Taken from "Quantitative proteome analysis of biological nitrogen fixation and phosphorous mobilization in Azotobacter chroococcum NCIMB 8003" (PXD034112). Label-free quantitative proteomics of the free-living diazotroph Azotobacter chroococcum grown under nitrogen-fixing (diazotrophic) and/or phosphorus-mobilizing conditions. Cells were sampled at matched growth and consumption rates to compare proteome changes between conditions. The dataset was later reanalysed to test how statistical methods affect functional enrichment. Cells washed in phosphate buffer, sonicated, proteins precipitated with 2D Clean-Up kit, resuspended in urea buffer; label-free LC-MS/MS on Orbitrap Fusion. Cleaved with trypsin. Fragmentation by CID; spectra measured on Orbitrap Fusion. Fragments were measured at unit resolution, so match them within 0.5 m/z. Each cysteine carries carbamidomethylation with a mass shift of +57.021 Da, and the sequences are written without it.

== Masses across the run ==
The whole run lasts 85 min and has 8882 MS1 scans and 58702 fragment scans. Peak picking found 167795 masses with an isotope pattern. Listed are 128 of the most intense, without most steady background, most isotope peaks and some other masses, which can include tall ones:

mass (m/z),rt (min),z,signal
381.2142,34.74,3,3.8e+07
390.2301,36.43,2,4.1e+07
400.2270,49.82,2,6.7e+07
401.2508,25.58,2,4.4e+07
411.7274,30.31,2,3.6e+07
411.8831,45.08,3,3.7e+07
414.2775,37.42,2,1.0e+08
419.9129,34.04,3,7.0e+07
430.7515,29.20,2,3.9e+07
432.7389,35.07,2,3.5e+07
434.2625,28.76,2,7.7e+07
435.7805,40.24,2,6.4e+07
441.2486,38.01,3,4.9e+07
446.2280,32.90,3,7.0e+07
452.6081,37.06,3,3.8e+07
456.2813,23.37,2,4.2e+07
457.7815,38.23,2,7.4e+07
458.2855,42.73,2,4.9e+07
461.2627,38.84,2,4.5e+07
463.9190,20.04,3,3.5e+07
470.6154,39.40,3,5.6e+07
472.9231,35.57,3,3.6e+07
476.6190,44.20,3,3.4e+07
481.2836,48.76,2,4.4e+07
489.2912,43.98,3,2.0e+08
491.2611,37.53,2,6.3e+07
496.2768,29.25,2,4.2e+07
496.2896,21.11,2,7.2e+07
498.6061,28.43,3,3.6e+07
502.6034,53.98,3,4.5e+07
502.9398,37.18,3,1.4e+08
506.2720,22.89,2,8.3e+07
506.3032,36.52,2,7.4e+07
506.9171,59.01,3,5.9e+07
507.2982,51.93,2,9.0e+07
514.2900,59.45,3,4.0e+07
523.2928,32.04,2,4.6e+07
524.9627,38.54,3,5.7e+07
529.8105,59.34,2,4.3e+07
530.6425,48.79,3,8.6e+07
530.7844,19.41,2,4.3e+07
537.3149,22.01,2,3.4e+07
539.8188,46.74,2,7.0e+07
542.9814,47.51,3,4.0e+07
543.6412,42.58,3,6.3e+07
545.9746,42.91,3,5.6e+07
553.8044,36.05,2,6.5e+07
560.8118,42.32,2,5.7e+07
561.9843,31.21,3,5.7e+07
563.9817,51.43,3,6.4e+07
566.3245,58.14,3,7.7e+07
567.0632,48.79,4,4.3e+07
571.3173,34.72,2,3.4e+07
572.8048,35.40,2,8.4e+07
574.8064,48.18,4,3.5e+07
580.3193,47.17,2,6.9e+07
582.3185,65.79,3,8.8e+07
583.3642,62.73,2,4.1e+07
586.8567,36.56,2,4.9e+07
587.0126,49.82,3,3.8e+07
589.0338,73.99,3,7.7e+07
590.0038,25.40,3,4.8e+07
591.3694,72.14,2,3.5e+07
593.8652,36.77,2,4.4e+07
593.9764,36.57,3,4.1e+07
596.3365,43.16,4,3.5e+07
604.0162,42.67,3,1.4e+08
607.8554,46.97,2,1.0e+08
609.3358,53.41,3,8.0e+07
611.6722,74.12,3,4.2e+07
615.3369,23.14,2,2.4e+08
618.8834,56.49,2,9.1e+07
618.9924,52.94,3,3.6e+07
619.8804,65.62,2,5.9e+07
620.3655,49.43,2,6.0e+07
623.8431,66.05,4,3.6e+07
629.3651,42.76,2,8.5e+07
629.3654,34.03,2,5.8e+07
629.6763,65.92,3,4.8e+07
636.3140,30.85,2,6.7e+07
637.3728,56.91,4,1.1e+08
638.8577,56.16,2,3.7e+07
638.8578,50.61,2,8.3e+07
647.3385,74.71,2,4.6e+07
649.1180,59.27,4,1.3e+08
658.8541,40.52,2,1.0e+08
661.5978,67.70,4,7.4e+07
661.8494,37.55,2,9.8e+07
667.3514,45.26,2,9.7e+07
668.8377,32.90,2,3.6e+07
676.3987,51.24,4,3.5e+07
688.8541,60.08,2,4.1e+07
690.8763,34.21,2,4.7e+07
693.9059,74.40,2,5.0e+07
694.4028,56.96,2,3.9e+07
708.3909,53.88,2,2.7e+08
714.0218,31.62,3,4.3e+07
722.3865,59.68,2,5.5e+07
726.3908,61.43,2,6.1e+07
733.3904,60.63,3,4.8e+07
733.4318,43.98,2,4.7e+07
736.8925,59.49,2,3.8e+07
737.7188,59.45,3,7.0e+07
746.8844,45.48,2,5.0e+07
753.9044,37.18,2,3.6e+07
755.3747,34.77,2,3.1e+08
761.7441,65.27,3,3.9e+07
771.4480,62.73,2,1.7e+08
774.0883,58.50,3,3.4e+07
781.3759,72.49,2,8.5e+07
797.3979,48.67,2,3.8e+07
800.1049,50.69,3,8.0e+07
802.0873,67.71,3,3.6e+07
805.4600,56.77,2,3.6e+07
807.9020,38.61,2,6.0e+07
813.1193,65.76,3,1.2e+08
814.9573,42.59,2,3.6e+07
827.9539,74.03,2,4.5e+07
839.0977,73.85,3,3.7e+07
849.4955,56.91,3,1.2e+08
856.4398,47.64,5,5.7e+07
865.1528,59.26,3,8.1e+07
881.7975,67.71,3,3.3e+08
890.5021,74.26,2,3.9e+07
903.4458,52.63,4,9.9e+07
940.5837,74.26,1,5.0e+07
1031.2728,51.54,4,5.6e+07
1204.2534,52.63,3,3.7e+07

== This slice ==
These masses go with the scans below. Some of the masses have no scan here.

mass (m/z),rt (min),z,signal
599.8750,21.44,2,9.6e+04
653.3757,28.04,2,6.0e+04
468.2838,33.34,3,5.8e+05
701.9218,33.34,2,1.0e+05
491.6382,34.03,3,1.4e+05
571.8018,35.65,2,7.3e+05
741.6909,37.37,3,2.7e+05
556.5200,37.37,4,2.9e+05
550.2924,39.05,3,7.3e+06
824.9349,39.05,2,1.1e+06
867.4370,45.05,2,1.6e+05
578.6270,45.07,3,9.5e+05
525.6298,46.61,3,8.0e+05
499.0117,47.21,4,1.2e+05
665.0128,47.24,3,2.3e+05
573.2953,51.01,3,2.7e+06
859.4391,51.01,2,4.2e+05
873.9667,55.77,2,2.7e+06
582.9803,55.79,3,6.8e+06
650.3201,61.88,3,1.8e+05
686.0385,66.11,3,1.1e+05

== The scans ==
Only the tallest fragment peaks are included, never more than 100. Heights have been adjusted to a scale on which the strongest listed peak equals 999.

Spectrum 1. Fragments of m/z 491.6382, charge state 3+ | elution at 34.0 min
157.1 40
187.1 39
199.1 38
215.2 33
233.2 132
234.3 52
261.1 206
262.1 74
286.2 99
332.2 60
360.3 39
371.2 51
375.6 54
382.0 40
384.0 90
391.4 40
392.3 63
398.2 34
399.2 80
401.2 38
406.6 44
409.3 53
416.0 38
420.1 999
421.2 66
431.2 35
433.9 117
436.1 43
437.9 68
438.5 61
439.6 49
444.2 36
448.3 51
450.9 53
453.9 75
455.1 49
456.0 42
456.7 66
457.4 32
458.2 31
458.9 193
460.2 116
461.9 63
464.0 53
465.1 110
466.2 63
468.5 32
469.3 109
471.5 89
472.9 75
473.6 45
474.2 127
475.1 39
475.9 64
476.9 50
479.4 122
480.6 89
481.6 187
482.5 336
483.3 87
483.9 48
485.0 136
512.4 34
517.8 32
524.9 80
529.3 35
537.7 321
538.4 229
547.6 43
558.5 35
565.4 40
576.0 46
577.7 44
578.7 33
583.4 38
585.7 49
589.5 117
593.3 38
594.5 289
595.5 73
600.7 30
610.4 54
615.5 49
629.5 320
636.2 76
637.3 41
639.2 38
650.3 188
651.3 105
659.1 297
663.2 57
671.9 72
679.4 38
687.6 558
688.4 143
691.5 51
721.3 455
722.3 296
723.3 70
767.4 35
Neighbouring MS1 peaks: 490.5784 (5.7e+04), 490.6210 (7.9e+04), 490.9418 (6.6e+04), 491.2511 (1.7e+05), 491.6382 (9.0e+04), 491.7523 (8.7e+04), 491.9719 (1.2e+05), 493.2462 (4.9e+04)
Marked peaks:
  481.6 y(9)++
  537.7 y(10)++
  594.5 y(11)++
  659.1 y(12)++
  687.6 y(13)++
  458.9 y(13)+++
  286.2 b(3)
  399.2 b(4)
  512.4 b(5)
  433.9 b(13)+++ or y(12)-H2O+++
Sequences that fit:
1) VGEIISGSVKKVTR | very likely

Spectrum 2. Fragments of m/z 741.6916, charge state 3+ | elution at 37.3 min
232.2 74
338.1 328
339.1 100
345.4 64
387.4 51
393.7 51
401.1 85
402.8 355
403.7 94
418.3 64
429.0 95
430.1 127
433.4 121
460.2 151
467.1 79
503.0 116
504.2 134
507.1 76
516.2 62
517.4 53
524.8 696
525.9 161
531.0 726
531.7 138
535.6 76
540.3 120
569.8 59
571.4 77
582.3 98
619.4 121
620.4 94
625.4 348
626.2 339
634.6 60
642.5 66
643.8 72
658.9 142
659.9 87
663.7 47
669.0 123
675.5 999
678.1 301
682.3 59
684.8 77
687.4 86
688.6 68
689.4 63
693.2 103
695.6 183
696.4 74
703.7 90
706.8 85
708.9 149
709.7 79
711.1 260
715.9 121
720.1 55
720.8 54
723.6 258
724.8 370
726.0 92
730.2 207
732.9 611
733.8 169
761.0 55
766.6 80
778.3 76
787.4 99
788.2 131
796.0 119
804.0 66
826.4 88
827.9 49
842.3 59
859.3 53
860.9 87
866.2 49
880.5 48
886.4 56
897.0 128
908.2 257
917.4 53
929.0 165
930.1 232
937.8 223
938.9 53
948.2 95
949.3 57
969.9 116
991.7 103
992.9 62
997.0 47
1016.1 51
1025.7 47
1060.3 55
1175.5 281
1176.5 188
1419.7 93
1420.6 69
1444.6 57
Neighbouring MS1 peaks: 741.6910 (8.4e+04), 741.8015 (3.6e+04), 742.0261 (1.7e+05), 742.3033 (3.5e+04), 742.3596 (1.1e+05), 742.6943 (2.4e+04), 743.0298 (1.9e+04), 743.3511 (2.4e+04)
Marked peaks:
  232.2 y(2)
  345.4 y(3)
  675.5 y(6)
  338.1 y(6)++
  402.8 y(7)++
  460.2 y(8)++
  524.8 y(9)++
  582.3 y(10)++
  682.3 y(12)++
  796.0 y(14)++
  937.8 y(17)++
  625.4 y(17)+++
  531.0 b(10)++
  1175.5 b(11)
  1419.7 b(13)
  571.4 y(5)-NH3
  842.3 b(8)-H2O
  1176.5 b(11) iso1
  1420.6 b(13) iso1
Sequences that fit:
1) GYEPADARLSDEDESRSIGR | near certain

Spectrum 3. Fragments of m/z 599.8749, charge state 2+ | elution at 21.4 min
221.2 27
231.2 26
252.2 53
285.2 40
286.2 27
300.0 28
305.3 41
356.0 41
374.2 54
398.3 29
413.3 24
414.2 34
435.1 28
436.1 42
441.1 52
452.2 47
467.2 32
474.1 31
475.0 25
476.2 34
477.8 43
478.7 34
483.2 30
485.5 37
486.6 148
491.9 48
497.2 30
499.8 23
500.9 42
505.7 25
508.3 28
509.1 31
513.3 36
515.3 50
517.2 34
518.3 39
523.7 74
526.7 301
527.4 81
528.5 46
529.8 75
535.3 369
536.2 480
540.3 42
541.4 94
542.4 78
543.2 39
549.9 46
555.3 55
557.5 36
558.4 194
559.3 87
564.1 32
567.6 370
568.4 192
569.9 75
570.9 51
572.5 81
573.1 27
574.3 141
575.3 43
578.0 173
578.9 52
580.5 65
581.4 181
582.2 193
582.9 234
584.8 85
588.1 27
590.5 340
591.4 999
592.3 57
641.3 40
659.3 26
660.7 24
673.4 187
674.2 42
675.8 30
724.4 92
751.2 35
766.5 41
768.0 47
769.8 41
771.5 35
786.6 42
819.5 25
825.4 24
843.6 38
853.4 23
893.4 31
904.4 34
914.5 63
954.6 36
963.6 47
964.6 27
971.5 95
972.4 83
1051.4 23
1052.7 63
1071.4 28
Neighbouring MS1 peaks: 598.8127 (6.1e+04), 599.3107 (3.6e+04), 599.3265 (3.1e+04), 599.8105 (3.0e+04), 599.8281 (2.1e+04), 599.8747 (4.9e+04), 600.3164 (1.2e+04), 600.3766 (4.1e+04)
Marked peaks:
  374.2 y(3)
  574.3 y(5)
  673.4 y(6)
  914.5 y(8)
  971.5 y(9)
  486.6 y(9)++
  536.2 y(10)++
  285.2 b(3)
  413.3 b(4)
  825.4 b(8)
  508.3 b(5)-H2O
  963.6 b(9)-H2O
  526.7 b(10)++ or y(10)-H2O++
  590.5 precursor-H2O++
  575.3 y(5) iso1
  674.2 y(6) iso1
Sequences that fit:
1) KVGQLVAERAK | very likely

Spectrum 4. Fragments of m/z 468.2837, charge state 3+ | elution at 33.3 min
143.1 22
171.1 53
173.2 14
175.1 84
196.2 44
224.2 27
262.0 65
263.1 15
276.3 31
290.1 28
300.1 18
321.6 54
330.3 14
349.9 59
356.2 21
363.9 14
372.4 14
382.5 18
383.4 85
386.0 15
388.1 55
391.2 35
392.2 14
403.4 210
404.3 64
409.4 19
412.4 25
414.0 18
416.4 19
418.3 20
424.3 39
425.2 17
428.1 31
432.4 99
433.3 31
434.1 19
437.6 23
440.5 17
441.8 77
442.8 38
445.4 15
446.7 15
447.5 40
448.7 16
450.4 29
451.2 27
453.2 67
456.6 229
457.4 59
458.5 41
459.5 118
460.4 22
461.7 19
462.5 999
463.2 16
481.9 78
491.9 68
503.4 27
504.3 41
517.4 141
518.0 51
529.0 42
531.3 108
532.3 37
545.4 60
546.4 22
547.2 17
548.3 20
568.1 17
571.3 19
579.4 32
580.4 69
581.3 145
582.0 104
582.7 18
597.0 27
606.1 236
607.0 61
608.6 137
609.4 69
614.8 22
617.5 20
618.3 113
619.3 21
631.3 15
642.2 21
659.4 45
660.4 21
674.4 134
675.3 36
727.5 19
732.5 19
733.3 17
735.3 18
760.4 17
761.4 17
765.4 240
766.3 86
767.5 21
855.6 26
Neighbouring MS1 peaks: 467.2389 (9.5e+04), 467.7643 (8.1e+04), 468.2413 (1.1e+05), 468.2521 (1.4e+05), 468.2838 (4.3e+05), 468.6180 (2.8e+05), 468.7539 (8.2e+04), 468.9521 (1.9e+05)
Marked peaks:
  175.1 y(1)
  290.1 y(2)
  403.4 y(3)
  531.3 y(4)
  659.4 y(5)
  481.9 y(8)++
  517.4 y(9)++
  581.3 y(10)++
  224.2 b(2)-H2O
  606.1 b(11)-H2O++
  462.5 precursor-H2O+++
  404.3 y(3) iso1
  532.3 y(4) iso1
  660.4 y(5) iso1
Sequences that fit:
1) QIKAGVFQKLDR | near certain

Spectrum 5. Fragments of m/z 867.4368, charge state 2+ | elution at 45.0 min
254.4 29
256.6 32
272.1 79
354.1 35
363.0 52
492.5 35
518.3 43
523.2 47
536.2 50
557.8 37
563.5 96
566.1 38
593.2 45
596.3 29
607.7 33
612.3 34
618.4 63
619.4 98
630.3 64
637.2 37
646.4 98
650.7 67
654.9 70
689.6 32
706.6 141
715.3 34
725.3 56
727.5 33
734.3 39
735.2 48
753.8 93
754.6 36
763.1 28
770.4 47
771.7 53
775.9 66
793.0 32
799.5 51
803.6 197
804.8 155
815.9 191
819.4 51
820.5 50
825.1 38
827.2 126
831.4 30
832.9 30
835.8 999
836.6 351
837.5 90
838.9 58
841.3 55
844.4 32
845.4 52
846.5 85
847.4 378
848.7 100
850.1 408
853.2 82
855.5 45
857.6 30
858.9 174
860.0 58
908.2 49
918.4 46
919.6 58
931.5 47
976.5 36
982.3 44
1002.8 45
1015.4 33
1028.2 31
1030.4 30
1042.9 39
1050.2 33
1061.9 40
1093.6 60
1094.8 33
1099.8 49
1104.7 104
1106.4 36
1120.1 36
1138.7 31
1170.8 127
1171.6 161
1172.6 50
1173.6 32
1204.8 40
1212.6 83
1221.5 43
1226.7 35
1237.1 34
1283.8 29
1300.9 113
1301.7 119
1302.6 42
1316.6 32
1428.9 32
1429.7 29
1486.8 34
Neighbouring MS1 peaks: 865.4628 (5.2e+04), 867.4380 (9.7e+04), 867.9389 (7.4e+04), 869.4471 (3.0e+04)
Marked peaks:
  618.4 y(5)
  803.6 y(7)
  1104.7 y(9)
  1300.9 y(11)
  1428.9 y(12)
  630.3 b(6)
  931.5 b(8)
  254.4 y(2)-H2O
  1283.8 y(11)-NH3
  612.3 b(6)-H2O
  799.5 b(7)-NH3
  1170.8 b(11)-NH3
  858.9 precursor-H2O++
  1429.7 y(12) iso1
Sequences that fit:
1) ASM[+15.9949]QPVWDGKAFQPR | near certain

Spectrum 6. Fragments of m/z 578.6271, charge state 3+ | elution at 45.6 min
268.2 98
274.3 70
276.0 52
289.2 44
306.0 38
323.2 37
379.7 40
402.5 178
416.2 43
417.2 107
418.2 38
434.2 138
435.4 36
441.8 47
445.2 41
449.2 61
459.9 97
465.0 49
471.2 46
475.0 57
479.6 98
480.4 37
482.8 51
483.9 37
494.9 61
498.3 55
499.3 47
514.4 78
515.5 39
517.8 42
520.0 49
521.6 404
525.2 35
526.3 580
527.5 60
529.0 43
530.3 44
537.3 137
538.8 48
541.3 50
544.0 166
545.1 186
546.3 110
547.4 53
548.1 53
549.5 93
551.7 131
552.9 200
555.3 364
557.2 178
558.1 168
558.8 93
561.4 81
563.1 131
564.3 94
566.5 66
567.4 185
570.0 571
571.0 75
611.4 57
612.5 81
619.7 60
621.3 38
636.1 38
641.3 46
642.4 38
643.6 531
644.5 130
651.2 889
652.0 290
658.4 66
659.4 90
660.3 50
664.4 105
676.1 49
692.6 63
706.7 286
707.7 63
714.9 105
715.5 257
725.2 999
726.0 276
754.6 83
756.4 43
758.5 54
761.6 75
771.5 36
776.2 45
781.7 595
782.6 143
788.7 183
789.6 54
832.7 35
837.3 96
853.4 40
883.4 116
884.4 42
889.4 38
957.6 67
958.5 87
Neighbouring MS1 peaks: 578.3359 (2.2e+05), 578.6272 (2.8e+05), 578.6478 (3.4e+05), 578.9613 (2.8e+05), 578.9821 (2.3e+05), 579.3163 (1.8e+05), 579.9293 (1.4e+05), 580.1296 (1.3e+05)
Marked peaks:
  402.5 y(7)++
  459.9 y(8)++
  552.9 y(9)++
  651.2 y(11)++
  714.9 y(12)++
  788.7 y(13)++
  526.3 y(13)+++
  555.3 y(14)+++
  306.0 b(3)
  434.2 b(4)
  558.8 b(10)++
  435.4 b(4) iso1
Sequences that fit:
1) ASM[+15.9949]QPVWDGKAFQPR | very likely

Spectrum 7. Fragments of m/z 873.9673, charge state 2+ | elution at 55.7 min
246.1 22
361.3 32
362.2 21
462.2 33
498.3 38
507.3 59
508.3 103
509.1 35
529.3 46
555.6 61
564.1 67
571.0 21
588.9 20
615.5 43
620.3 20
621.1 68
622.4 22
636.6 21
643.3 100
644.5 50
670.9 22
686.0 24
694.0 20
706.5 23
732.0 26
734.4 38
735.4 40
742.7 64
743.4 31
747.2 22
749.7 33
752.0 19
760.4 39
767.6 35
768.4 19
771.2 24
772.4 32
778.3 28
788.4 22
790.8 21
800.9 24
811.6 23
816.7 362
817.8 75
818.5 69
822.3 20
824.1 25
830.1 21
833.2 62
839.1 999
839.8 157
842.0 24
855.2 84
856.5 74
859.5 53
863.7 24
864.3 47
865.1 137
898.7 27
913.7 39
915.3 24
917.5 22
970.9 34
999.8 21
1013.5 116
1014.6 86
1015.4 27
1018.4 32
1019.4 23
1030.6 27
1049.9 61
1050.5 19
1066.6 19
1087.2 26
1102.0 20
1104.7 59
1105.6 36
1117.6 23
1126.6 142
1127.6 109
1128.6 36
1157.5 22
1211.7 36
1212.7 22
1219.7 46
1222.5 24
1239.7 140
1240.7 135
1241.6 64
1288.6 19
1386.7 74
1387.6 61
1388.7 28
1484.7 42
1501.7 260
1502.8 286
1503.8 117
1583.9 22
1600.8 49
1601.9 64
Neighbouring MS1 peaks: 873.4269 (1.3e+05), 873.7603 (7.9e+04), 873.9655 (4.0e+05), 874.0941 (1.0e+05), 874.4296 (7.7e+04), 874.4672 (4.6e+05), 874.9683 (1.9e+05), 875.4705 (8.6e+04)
Marked peaks:
  361.3 y(3)
  508.3 y(4)
  734.4 y(6)
  1104.7 y(10)
  816.7 y(15)++
  529.3 b(5)
  643.3 b(6)
  1013.5 b(10)
  1126.6 b(11)
  1239.7 b(12)
  1386.7 b(13)
  1501.7 b(14)
  1600.8 b(15)
  1222.5 b(12)-NH3
  1484.7 b(14)-NH3
  1583.9 b(15)-NH3
  865.1 precursor-H2O++
  509.1 y(4) iso1
  644.5 b(6) iso1
  1014.6 b(10) iso1
  1105.6 y(10) iso1
  1127.6 b(11) iso1
  1240.7 b(12) iso1
  1387.6 b(13) iso1
  1502.8 b(14) iso1
Sequences that fit:
1) DVASRNPGSEIIFDVK | near certain

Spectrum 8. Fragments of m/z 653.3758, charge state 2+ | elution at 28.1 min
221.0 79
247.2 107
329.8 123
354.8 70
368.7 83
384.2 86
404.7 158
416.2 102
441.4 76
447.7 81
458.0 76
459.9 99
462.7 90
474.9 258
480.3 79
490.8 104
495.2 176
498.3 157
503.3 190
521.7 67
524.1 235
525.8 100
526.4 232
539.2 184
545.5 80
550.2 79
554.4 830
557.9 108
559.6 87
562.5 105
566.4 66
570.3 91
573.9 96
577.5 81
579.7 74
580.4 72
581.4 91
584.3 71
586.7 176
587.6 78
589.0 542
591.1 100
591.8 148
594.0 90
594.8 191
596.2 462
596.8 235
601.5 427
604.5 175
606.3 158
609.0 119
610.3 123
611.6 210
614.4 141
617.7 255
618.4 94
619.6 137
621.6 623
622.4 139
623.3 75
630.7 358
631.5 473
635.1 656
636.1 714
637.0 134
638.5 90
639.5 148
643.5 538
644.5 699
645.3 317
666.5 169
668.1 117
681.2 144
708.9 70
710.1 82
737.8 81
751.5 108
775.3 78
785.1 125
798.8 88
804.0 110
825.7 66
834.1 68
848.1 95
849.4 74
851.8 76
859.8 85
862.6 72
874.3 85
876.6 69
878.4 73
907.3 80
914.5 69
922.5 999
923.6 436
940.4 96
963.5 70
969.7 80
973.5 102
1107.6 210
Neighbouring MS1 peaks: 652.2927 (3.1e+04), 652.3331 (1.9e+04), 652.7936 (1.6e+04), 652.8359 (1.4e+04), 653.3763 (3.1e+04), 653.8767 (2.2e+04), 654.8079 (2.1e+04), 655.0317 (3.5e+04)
Marked peaks:
  503.3 y(5)
  666.5 y(6)
  922.5 y(9)
  1107.6 y(11)
  554.4 y(11)++
  384.2 b(4)
  441.4 b(5)
  973.5 b(10)
  644.5 precursor-H2O++
  923.6 y(9) iso1
Sequences that fit:
1) VVGKGQAYGLSAR | very likely

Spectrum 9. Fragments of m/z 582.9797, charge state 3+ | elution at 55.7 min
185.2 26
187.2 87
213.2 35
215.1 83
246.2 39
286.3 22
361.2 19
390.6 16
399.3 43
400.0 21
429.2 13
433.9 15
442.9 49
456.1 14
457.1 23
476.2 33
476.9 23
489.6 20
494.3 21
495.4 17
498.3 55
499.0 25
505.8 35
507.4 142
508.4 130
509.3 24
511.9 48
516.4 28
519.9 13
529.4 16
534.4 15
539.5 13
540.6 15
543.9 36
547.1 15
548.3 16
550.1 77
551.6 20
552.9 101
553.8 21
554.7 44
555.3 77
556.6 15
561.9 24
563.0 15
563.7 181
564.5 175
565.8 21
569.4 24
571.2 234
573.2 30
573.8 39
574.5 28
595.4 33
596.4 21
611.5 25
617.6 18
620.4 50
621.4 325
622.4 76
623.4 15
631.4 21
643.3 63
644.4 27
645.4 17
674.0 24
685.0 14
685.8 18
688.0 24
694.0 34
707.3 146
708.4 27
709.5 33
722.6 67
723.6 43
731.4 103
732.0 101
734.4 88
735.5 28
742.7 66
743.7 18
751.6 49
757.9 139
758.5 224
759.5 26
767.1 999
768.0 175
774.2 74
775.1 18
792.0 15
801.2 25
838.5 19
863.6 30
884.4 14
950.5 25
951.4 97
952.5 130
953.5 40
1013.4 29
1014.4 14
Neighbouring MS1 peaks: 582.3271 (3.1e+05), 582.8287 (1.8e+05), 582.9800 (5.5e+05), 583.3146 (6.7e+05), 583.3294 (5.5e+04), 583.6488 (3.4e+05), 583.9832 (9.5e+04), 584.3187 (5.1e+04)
The same neutral mass as scan 7, at another charge and at about the same time. Shared peaks include that scan's b(6), b(10) and y(6).
Marked peaks:
  246.2 y(2)
  621.4 y(5)
  734.4 y(6)
  863.6 y(7)
  950.5 y(8)
  552.9 y(10)++
  688.0 y(12)++
  731.4 y(13)++
  767.1 y(14)++
  215.1 b(2)
  286.3 b(3)
  643.3 b(6)
  399.3 b(8)++
  1013.4 b(10)
  507.4 b(10)++
  563.7 b(11)++
  620.4 b(12)++
  694.0 b(13)++
  757.9 y(14)-H2O++
  187.2 a(2) or b(4)++
  622.4 y(5) iso1
  644.4 b(6) iso1
  735.5 y(6) iso1
  1014.4 b(10) iso1
Sequences that fit:
1) DVASRNPGSEIIFDVK | near certain

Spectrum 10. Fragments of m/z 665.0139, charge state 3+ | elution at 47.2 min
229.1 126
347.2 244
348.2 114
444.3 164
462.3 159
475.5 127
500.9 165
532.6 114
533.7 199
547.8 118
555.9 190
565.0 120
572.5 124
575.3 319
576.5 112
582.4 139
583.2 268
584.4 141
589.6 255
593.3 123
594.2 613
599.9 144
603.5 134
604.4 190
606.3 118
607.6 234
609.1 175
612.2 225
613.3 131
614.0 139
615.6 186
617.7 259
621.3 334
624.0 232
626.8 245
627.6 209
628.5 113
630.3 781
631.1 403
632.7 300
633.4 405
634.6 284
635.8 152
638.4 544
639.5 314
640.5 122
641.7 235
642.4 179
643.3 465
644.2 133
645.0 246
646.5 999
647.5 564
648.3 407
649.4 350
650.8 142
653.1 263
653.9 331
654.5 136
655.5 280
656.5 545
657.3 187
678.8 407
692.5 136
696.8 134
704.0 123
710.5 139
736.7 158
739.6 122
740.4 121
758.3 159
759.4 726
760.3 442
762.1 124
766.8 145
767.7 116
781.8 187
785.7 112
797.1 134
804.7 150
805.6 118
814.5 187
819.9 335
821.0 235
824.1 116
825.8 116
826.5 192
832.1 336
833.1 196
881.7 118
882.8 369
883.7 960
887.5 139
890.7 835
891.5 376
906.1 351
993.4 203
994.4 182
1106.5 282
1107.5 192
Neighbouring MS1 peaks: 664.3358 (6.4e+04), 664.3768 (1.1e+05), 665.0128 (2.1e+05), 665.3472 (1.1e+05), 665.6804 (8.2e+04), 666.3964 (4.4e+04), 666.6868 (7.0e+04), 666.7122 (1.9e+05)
Marked peaks:
  347.2 y(3)
  462.3 y(4)
  575.3 y(5)
  646.5 y(6)
  759.4 y(7)
  887.5 y(8)
  500.9 y(9)++
  630.3 y(11)++
  678.8 y(12)++
  804.7 y(14)++
  890.7 y(16)++
  594.2 y(16)+++
  638.4 b(6)
  993.4 b(9)
  1106.5 b(10)
  617.7 b(11)++
  766.8 b(14)++
  824.1 b(15)++ or y(15)-H2O++
  576.5 y(5) iso1
  760.3 y(7) iso1
  1107.5 b(10) iso1
Sequences that fit:
1) NVDGHDPEEIKIAIDTAR | near certain

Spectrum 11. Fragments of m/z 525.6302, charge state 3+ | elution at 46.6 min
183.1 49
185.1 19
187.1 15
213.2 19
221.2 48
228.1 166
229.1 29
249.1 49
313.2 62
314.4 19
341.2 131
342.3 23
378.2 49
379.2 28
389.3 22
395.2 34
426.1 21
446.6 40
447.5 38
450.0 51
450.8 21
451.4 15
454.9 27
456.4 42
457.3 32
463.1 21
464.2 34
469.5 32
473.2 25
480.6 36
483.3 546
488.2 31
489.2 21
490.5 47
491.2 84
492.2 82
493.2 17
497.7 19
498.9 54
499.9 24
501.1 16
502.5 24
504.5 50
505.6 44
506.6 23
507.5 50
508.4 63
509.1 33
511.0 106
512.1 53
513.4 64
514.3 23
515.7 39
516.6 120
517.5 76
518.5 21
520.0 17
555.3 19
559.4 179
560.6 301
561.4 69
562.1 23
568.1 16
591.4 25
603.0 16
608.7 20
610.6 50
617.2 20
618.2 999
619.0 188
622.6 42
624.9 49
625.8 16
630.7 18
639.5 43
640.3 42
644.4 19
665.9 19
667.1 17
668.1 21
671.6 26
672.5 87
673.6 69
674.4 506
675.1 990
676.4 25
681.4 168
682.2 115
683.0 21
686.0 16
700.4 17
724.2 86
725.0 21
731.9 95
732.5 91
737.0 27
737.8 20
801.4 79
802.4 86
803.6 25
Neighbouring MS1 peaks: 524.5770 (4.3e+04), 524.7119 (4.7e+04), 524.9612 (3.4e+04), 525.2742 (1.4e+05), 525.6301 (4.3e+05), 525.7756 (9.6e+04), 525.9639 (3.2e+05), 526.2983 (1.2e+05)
Marked peaks: nothing assigned
Sequences that fit: unidentified

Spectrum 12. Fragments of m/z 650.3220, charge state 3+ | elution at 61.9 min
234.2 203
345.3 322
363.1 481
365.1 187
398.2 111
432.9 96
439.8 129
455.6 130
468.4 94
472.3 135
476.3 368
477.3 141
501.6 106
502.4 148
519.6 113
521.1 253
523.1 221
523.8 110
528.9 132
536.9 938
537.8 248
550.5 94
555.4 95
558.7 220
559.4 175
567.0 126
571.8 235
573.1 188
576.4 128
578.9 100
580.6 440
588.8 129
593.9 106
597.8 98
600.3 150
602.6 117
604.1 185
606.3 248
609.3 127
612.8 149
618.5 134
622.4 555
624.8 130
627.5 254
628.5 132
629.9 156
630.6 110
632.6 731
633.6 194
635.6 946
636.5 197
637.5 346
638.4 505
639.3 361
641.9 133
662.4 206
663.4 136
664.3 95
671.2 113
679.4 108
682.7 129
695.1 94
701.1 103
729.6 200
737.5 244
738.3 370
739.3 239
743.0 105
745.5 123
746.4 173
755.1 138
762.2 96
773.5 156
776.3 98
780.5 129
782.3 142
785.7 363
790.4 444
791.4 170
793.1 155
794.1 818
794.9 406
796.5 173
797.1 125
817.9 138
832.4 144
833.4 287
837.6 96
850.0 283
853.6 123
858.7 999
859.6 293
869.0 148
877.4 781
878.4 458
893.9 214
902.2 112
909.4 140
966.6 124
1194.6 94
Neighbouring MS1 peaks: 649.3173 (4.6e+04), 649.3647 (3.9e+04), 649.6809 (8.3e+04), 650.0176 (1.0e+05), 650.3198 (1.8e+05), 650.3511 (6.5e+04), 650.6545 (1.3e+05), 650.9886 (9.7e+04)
Marked peaks:
  234.2 y(2)
  363.1 y(3)
  476.3 y(4)
  662.4 y(5)
  790.4 y(6)
  877.4 y(7)
  606.3 y(10)++
  793.1 y(13)++
  365.1 b(4)
  609.3 b(6)
  738.3 b(7)
  398.2 b(8)++
  909.4 b(9)
  536.9 b(10)++
  580.6 b(11)++
  737.5 b(13)++
  794.1 b(14)++
  858.7 b(15)++
  902.2 b(16)++
  477.3 y(4) iso1
  791.4 y(6) iso1
  878.4 y(7) iso1
Sequences that fit:
1) GHGIPFEGNYSQWLESK | near certain

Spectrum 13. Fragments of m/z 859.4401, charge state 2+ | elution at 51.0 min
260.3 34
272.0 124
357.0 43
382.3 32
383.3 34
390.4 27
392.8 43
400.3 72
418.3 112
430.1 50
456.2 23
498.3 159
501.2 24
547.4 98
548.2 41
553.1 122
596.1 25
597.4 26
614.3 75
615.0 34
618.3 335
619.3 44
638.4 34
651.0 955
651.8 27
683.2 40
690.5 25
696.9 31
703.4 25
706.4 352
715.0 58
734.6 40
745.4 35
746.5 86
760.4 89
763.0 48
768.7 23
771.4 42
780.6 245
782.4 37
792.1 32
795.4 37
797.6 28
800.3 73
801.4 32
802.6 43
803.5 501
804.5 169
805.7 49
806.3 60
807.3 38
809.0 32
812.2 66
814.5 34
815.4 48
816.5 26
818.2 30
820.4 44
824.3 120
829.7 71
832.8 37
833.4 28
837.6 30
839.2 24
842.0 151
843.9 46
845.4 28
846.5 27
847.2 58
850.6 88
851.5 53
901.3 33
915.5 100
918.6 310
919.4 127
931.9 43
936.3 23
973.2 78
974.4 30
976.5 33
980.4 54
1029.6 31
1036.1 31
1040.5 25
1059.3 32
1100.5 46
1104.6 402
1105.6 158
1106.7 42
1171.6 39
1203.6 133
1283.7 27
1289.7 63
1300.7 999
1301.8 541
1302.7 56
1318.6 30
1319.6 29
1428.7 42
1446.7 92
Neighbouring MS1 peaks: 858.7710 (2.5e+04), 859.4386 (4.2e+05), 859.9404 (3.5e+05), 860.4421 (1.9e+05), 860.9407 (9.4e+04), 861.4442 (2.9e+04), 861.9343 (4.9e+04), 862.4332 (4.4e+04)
Relative to scan 5, this peptide measures about 15.99 Da lighter. The peaks in common include scan 5's y(5), y(7), y(9) and y(11). Shifted by that mass: scan 5's b(6) to 614.3, b(8) to 915.5.
Marked peaks:
  547.4 y(4)
  618.3 y(5)
  746.5 y(6)
  803.5 y(7)
  918.6 y(8)
  1104.6 y(9)
  553.1 y(9)++
  1203.6 y(10)
  1300.7 y(11)
  651.0 y(11)++
  780.6 y(13)++
  824.3 y(14)++
  418.3 b(4)
  614.3 b(6)
  800.3 b(7)
  915.5 b(8)
  1100.5 b(10)
  1171.6 b(11)
  1318.6 b(12)
  1446.7 b(13)
  382.3 y(3)-H2O
  383.3 y(3)-NH3
  1283.7 y(11)-NH3
  498.3 b(5)-NH3
  782.4 b(7)-H2O
  272.0 b(3)-H2O or y(2)
  850.6 precursor-H2O++
  619.3 y(5) iso1
  801.4 b(7) iso1
  804.5 y(7) iso1
  919.4 y(8) iso1
  1105.6 y(9) iso1
  1301.8 y(11) iso1
  1319.6 b(12) iso1
Sequences that fit:
1) ASMQPVWDGKAFQPR | near certain

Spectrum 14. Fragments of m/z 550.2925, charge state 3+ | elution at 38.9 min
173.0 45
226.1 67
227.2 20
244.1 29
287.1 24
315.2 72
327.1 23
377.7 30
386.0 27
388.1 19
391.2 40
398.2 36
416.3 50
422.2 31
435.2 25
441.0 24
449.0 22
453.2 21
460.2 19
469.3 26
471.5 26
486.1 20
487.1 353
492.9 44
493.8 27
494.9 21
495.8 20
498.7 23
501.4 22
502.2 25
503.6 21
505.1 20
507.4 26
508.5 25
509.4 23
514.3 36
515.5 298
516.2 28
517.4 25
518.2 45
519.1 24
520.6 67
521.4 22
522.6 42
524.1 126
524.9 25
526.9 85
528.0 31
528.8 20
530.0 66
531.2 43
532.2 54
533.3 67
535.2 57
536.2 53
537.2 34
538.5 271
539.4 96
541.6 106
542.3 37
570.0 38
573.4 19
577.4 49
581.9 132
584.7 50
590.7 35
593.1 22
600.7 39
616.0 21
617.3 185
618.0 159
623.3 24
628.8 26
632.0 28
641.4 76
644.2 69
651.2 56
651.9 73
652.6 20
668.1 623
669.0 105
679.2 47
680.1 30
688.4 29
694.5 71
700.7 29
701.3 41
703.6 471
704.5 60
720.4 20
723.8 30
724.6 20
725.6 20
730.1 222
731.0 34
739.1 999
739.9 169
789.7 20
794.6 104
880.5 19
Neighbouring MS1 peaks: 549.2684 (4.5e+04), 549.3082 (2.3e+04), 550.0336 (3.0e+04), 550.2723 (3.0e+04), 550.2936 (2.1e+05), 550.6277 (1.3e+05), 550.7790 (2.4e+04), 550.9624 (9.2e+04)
Marked peaks:
  581.9 y(10)++
  617.3 y(11)++
  668.1 y(12)++
  703.6 y(13)++
  739.1 y(14)++
  526.9 y(15)+++
  173.0 b(2)
  244.1 b(3)
  315.2 b(4)
  487.1 b(6)
  730.1 b(8) or y(14)-H2O++
Sequences that fit:
1) ATAATAENVAAFEARR | very likely

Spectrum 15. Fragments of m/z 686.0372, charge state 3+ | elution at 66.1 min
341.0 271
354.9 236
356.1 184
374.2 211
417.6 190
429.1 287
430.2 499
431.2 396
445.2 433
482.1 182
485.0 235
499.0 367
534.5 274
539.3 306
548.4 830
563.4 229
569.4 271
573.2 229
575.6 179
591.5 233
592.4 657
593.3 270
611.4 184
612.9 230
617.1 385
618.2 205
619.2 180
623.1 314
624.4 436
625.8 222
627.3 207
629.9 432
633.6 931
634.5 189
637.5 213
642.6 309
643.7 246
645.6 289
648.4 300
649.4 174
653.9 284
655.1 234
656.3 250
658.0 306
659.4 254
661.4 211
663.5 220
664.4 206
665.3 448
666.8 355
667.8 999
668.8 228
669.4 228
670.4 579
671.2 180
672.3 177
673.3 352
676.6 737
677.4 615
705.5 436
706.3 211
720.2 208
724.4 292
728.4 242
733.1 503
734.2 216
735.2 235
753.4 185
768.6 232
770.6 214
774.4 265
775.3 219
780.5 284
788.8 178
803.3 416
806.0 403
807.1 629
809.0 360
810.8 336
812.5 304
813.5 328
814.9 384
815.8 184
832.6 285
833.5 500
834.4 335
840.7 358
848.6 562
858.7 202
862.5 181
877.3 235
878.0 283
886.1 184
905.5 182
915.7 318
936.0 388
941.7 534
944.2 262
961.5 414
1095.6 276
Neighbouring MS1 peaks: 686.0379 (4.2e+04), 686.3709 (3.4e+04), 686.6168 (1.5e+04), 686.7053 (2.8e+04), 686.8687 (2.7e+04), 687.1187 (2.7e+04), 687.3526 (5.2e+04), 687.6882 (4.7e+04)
Marked peaks:
  374.2 y(3)
  445.2 y(4)
  592.4 y(5)
  705.5 y(6)
  833.5 y(7)
  961.5 y(8)
  623.1 y(11)++
  936.0 y(16)++
  812.5 b(7)
  499.0 b(9)++
  1095.6 b(10)
  676.6 b(12)++
  733.1 b(13)++
  941.7 b(17)++
  548.4 b(10)++ or y(14)+++
  593.3 y(5) iso1
  706.3 y(6) iso1
  834.4 y(7) iso1
Sequences that fit:
1) GQNDRLQALVQQLM[+15.9949]AAQR | near certain

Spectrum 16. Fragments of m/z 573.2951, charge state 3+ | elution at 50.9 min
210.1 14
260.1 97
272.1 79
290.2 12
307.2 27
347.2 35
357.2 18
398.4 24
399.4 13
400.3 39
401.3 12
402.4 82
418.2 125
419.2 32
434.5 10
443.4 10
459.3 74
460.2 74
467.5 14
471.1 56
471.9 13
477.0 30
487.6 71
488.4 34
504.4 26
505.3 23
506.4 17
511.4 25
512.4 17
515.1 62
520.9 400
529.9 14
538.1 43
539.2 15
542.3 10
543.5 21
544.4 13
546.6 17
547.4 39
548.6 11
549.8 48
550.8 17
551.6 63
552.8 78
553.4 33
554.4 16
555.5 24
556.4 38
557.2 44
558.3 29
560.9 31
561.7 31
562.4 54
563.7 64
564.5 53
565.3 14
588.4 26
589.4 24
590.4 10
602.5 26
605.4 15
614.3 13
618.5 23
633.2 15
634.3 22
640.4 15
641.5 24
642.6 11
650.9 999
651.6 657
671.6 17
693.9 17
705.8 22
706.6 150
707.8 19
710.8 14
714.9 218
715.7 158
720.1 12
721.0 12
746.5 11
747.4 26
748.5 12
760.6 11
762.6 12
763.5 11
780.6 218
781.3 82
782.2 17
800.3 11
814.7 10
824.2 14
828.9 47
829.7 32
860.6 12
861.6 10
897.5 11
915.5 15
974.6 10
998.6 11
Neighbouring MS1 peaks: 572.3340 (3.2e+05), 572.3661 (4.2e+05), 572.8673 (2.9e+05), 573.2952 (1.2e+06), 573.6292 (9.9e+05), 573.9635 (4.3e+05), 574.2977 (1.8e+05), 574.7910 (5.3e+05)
The same neutral mass as scan 13, in a different charge state and at about the same time. Shared peaks include scan 13's b(4), y(9)++, y(11)++ and y(13)++.
Marked peaks:
  402.4 y(7)++
  552.8 y(9)++
  602.5 y(10)++
  650.9 y(11)++
  780.6 y(13)++
  520.9 y(13)+++
  418.2 b(4)
  515.1 b(5)
  706.6 y(12)-NH3++
  715.7 b(13)-NH3++
  714.9 y(12)++ or b(13)-H2O++
  419.2 b(4) iso1
Sequences that fit:
1) ASMQPVWDGKAFQPR | near certain

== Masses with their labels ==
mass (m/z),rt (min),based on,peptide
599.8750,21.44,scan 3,KVGQLVAERAK
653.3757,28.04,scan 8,VVGKGQAYGLSAR
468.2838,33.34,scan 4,QIKAGVFQKLDR
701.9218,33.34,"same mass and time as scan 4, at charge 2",QIKAGVFQKLDR
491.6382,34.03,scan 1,VGEIISGSVKKVTR
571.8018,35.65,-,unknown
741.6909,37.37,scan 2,GYEPADARLSDEDESRSIGR
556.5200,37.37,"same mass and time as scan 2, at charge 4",GYEPADARLSDEDESRSIGR
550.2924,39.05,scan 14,ATAATAENVAAFEARR
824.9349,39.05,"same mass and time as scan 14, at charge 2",ATAATAENVAAFEARR
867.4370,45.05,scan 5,ASM[+15.9949]QPVWDGKAFQPR
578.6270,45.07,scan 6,ASM[+15.9949]QPVWDGKAFQPR
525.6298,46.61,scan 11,unknown
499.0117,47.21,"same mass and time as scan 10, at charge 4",NVDGHDPEEIKIAIDTAR
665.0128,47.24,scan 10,NVDGHDPEEIKIAIDTAR
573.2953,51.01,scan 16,ASMQPVWDGKAFQPR
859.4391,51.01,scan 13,ASMQPVWDGKAFQPR
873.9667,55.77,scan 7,DVASRNPGSEIIFDVK
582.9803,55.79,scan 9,DVASRNPGSEIIFDVK
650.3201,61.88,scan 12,GHGIPFEGNYSQWLESK
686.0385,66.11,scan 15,GQNDRLQALVQQLM[+15.9949]AAQR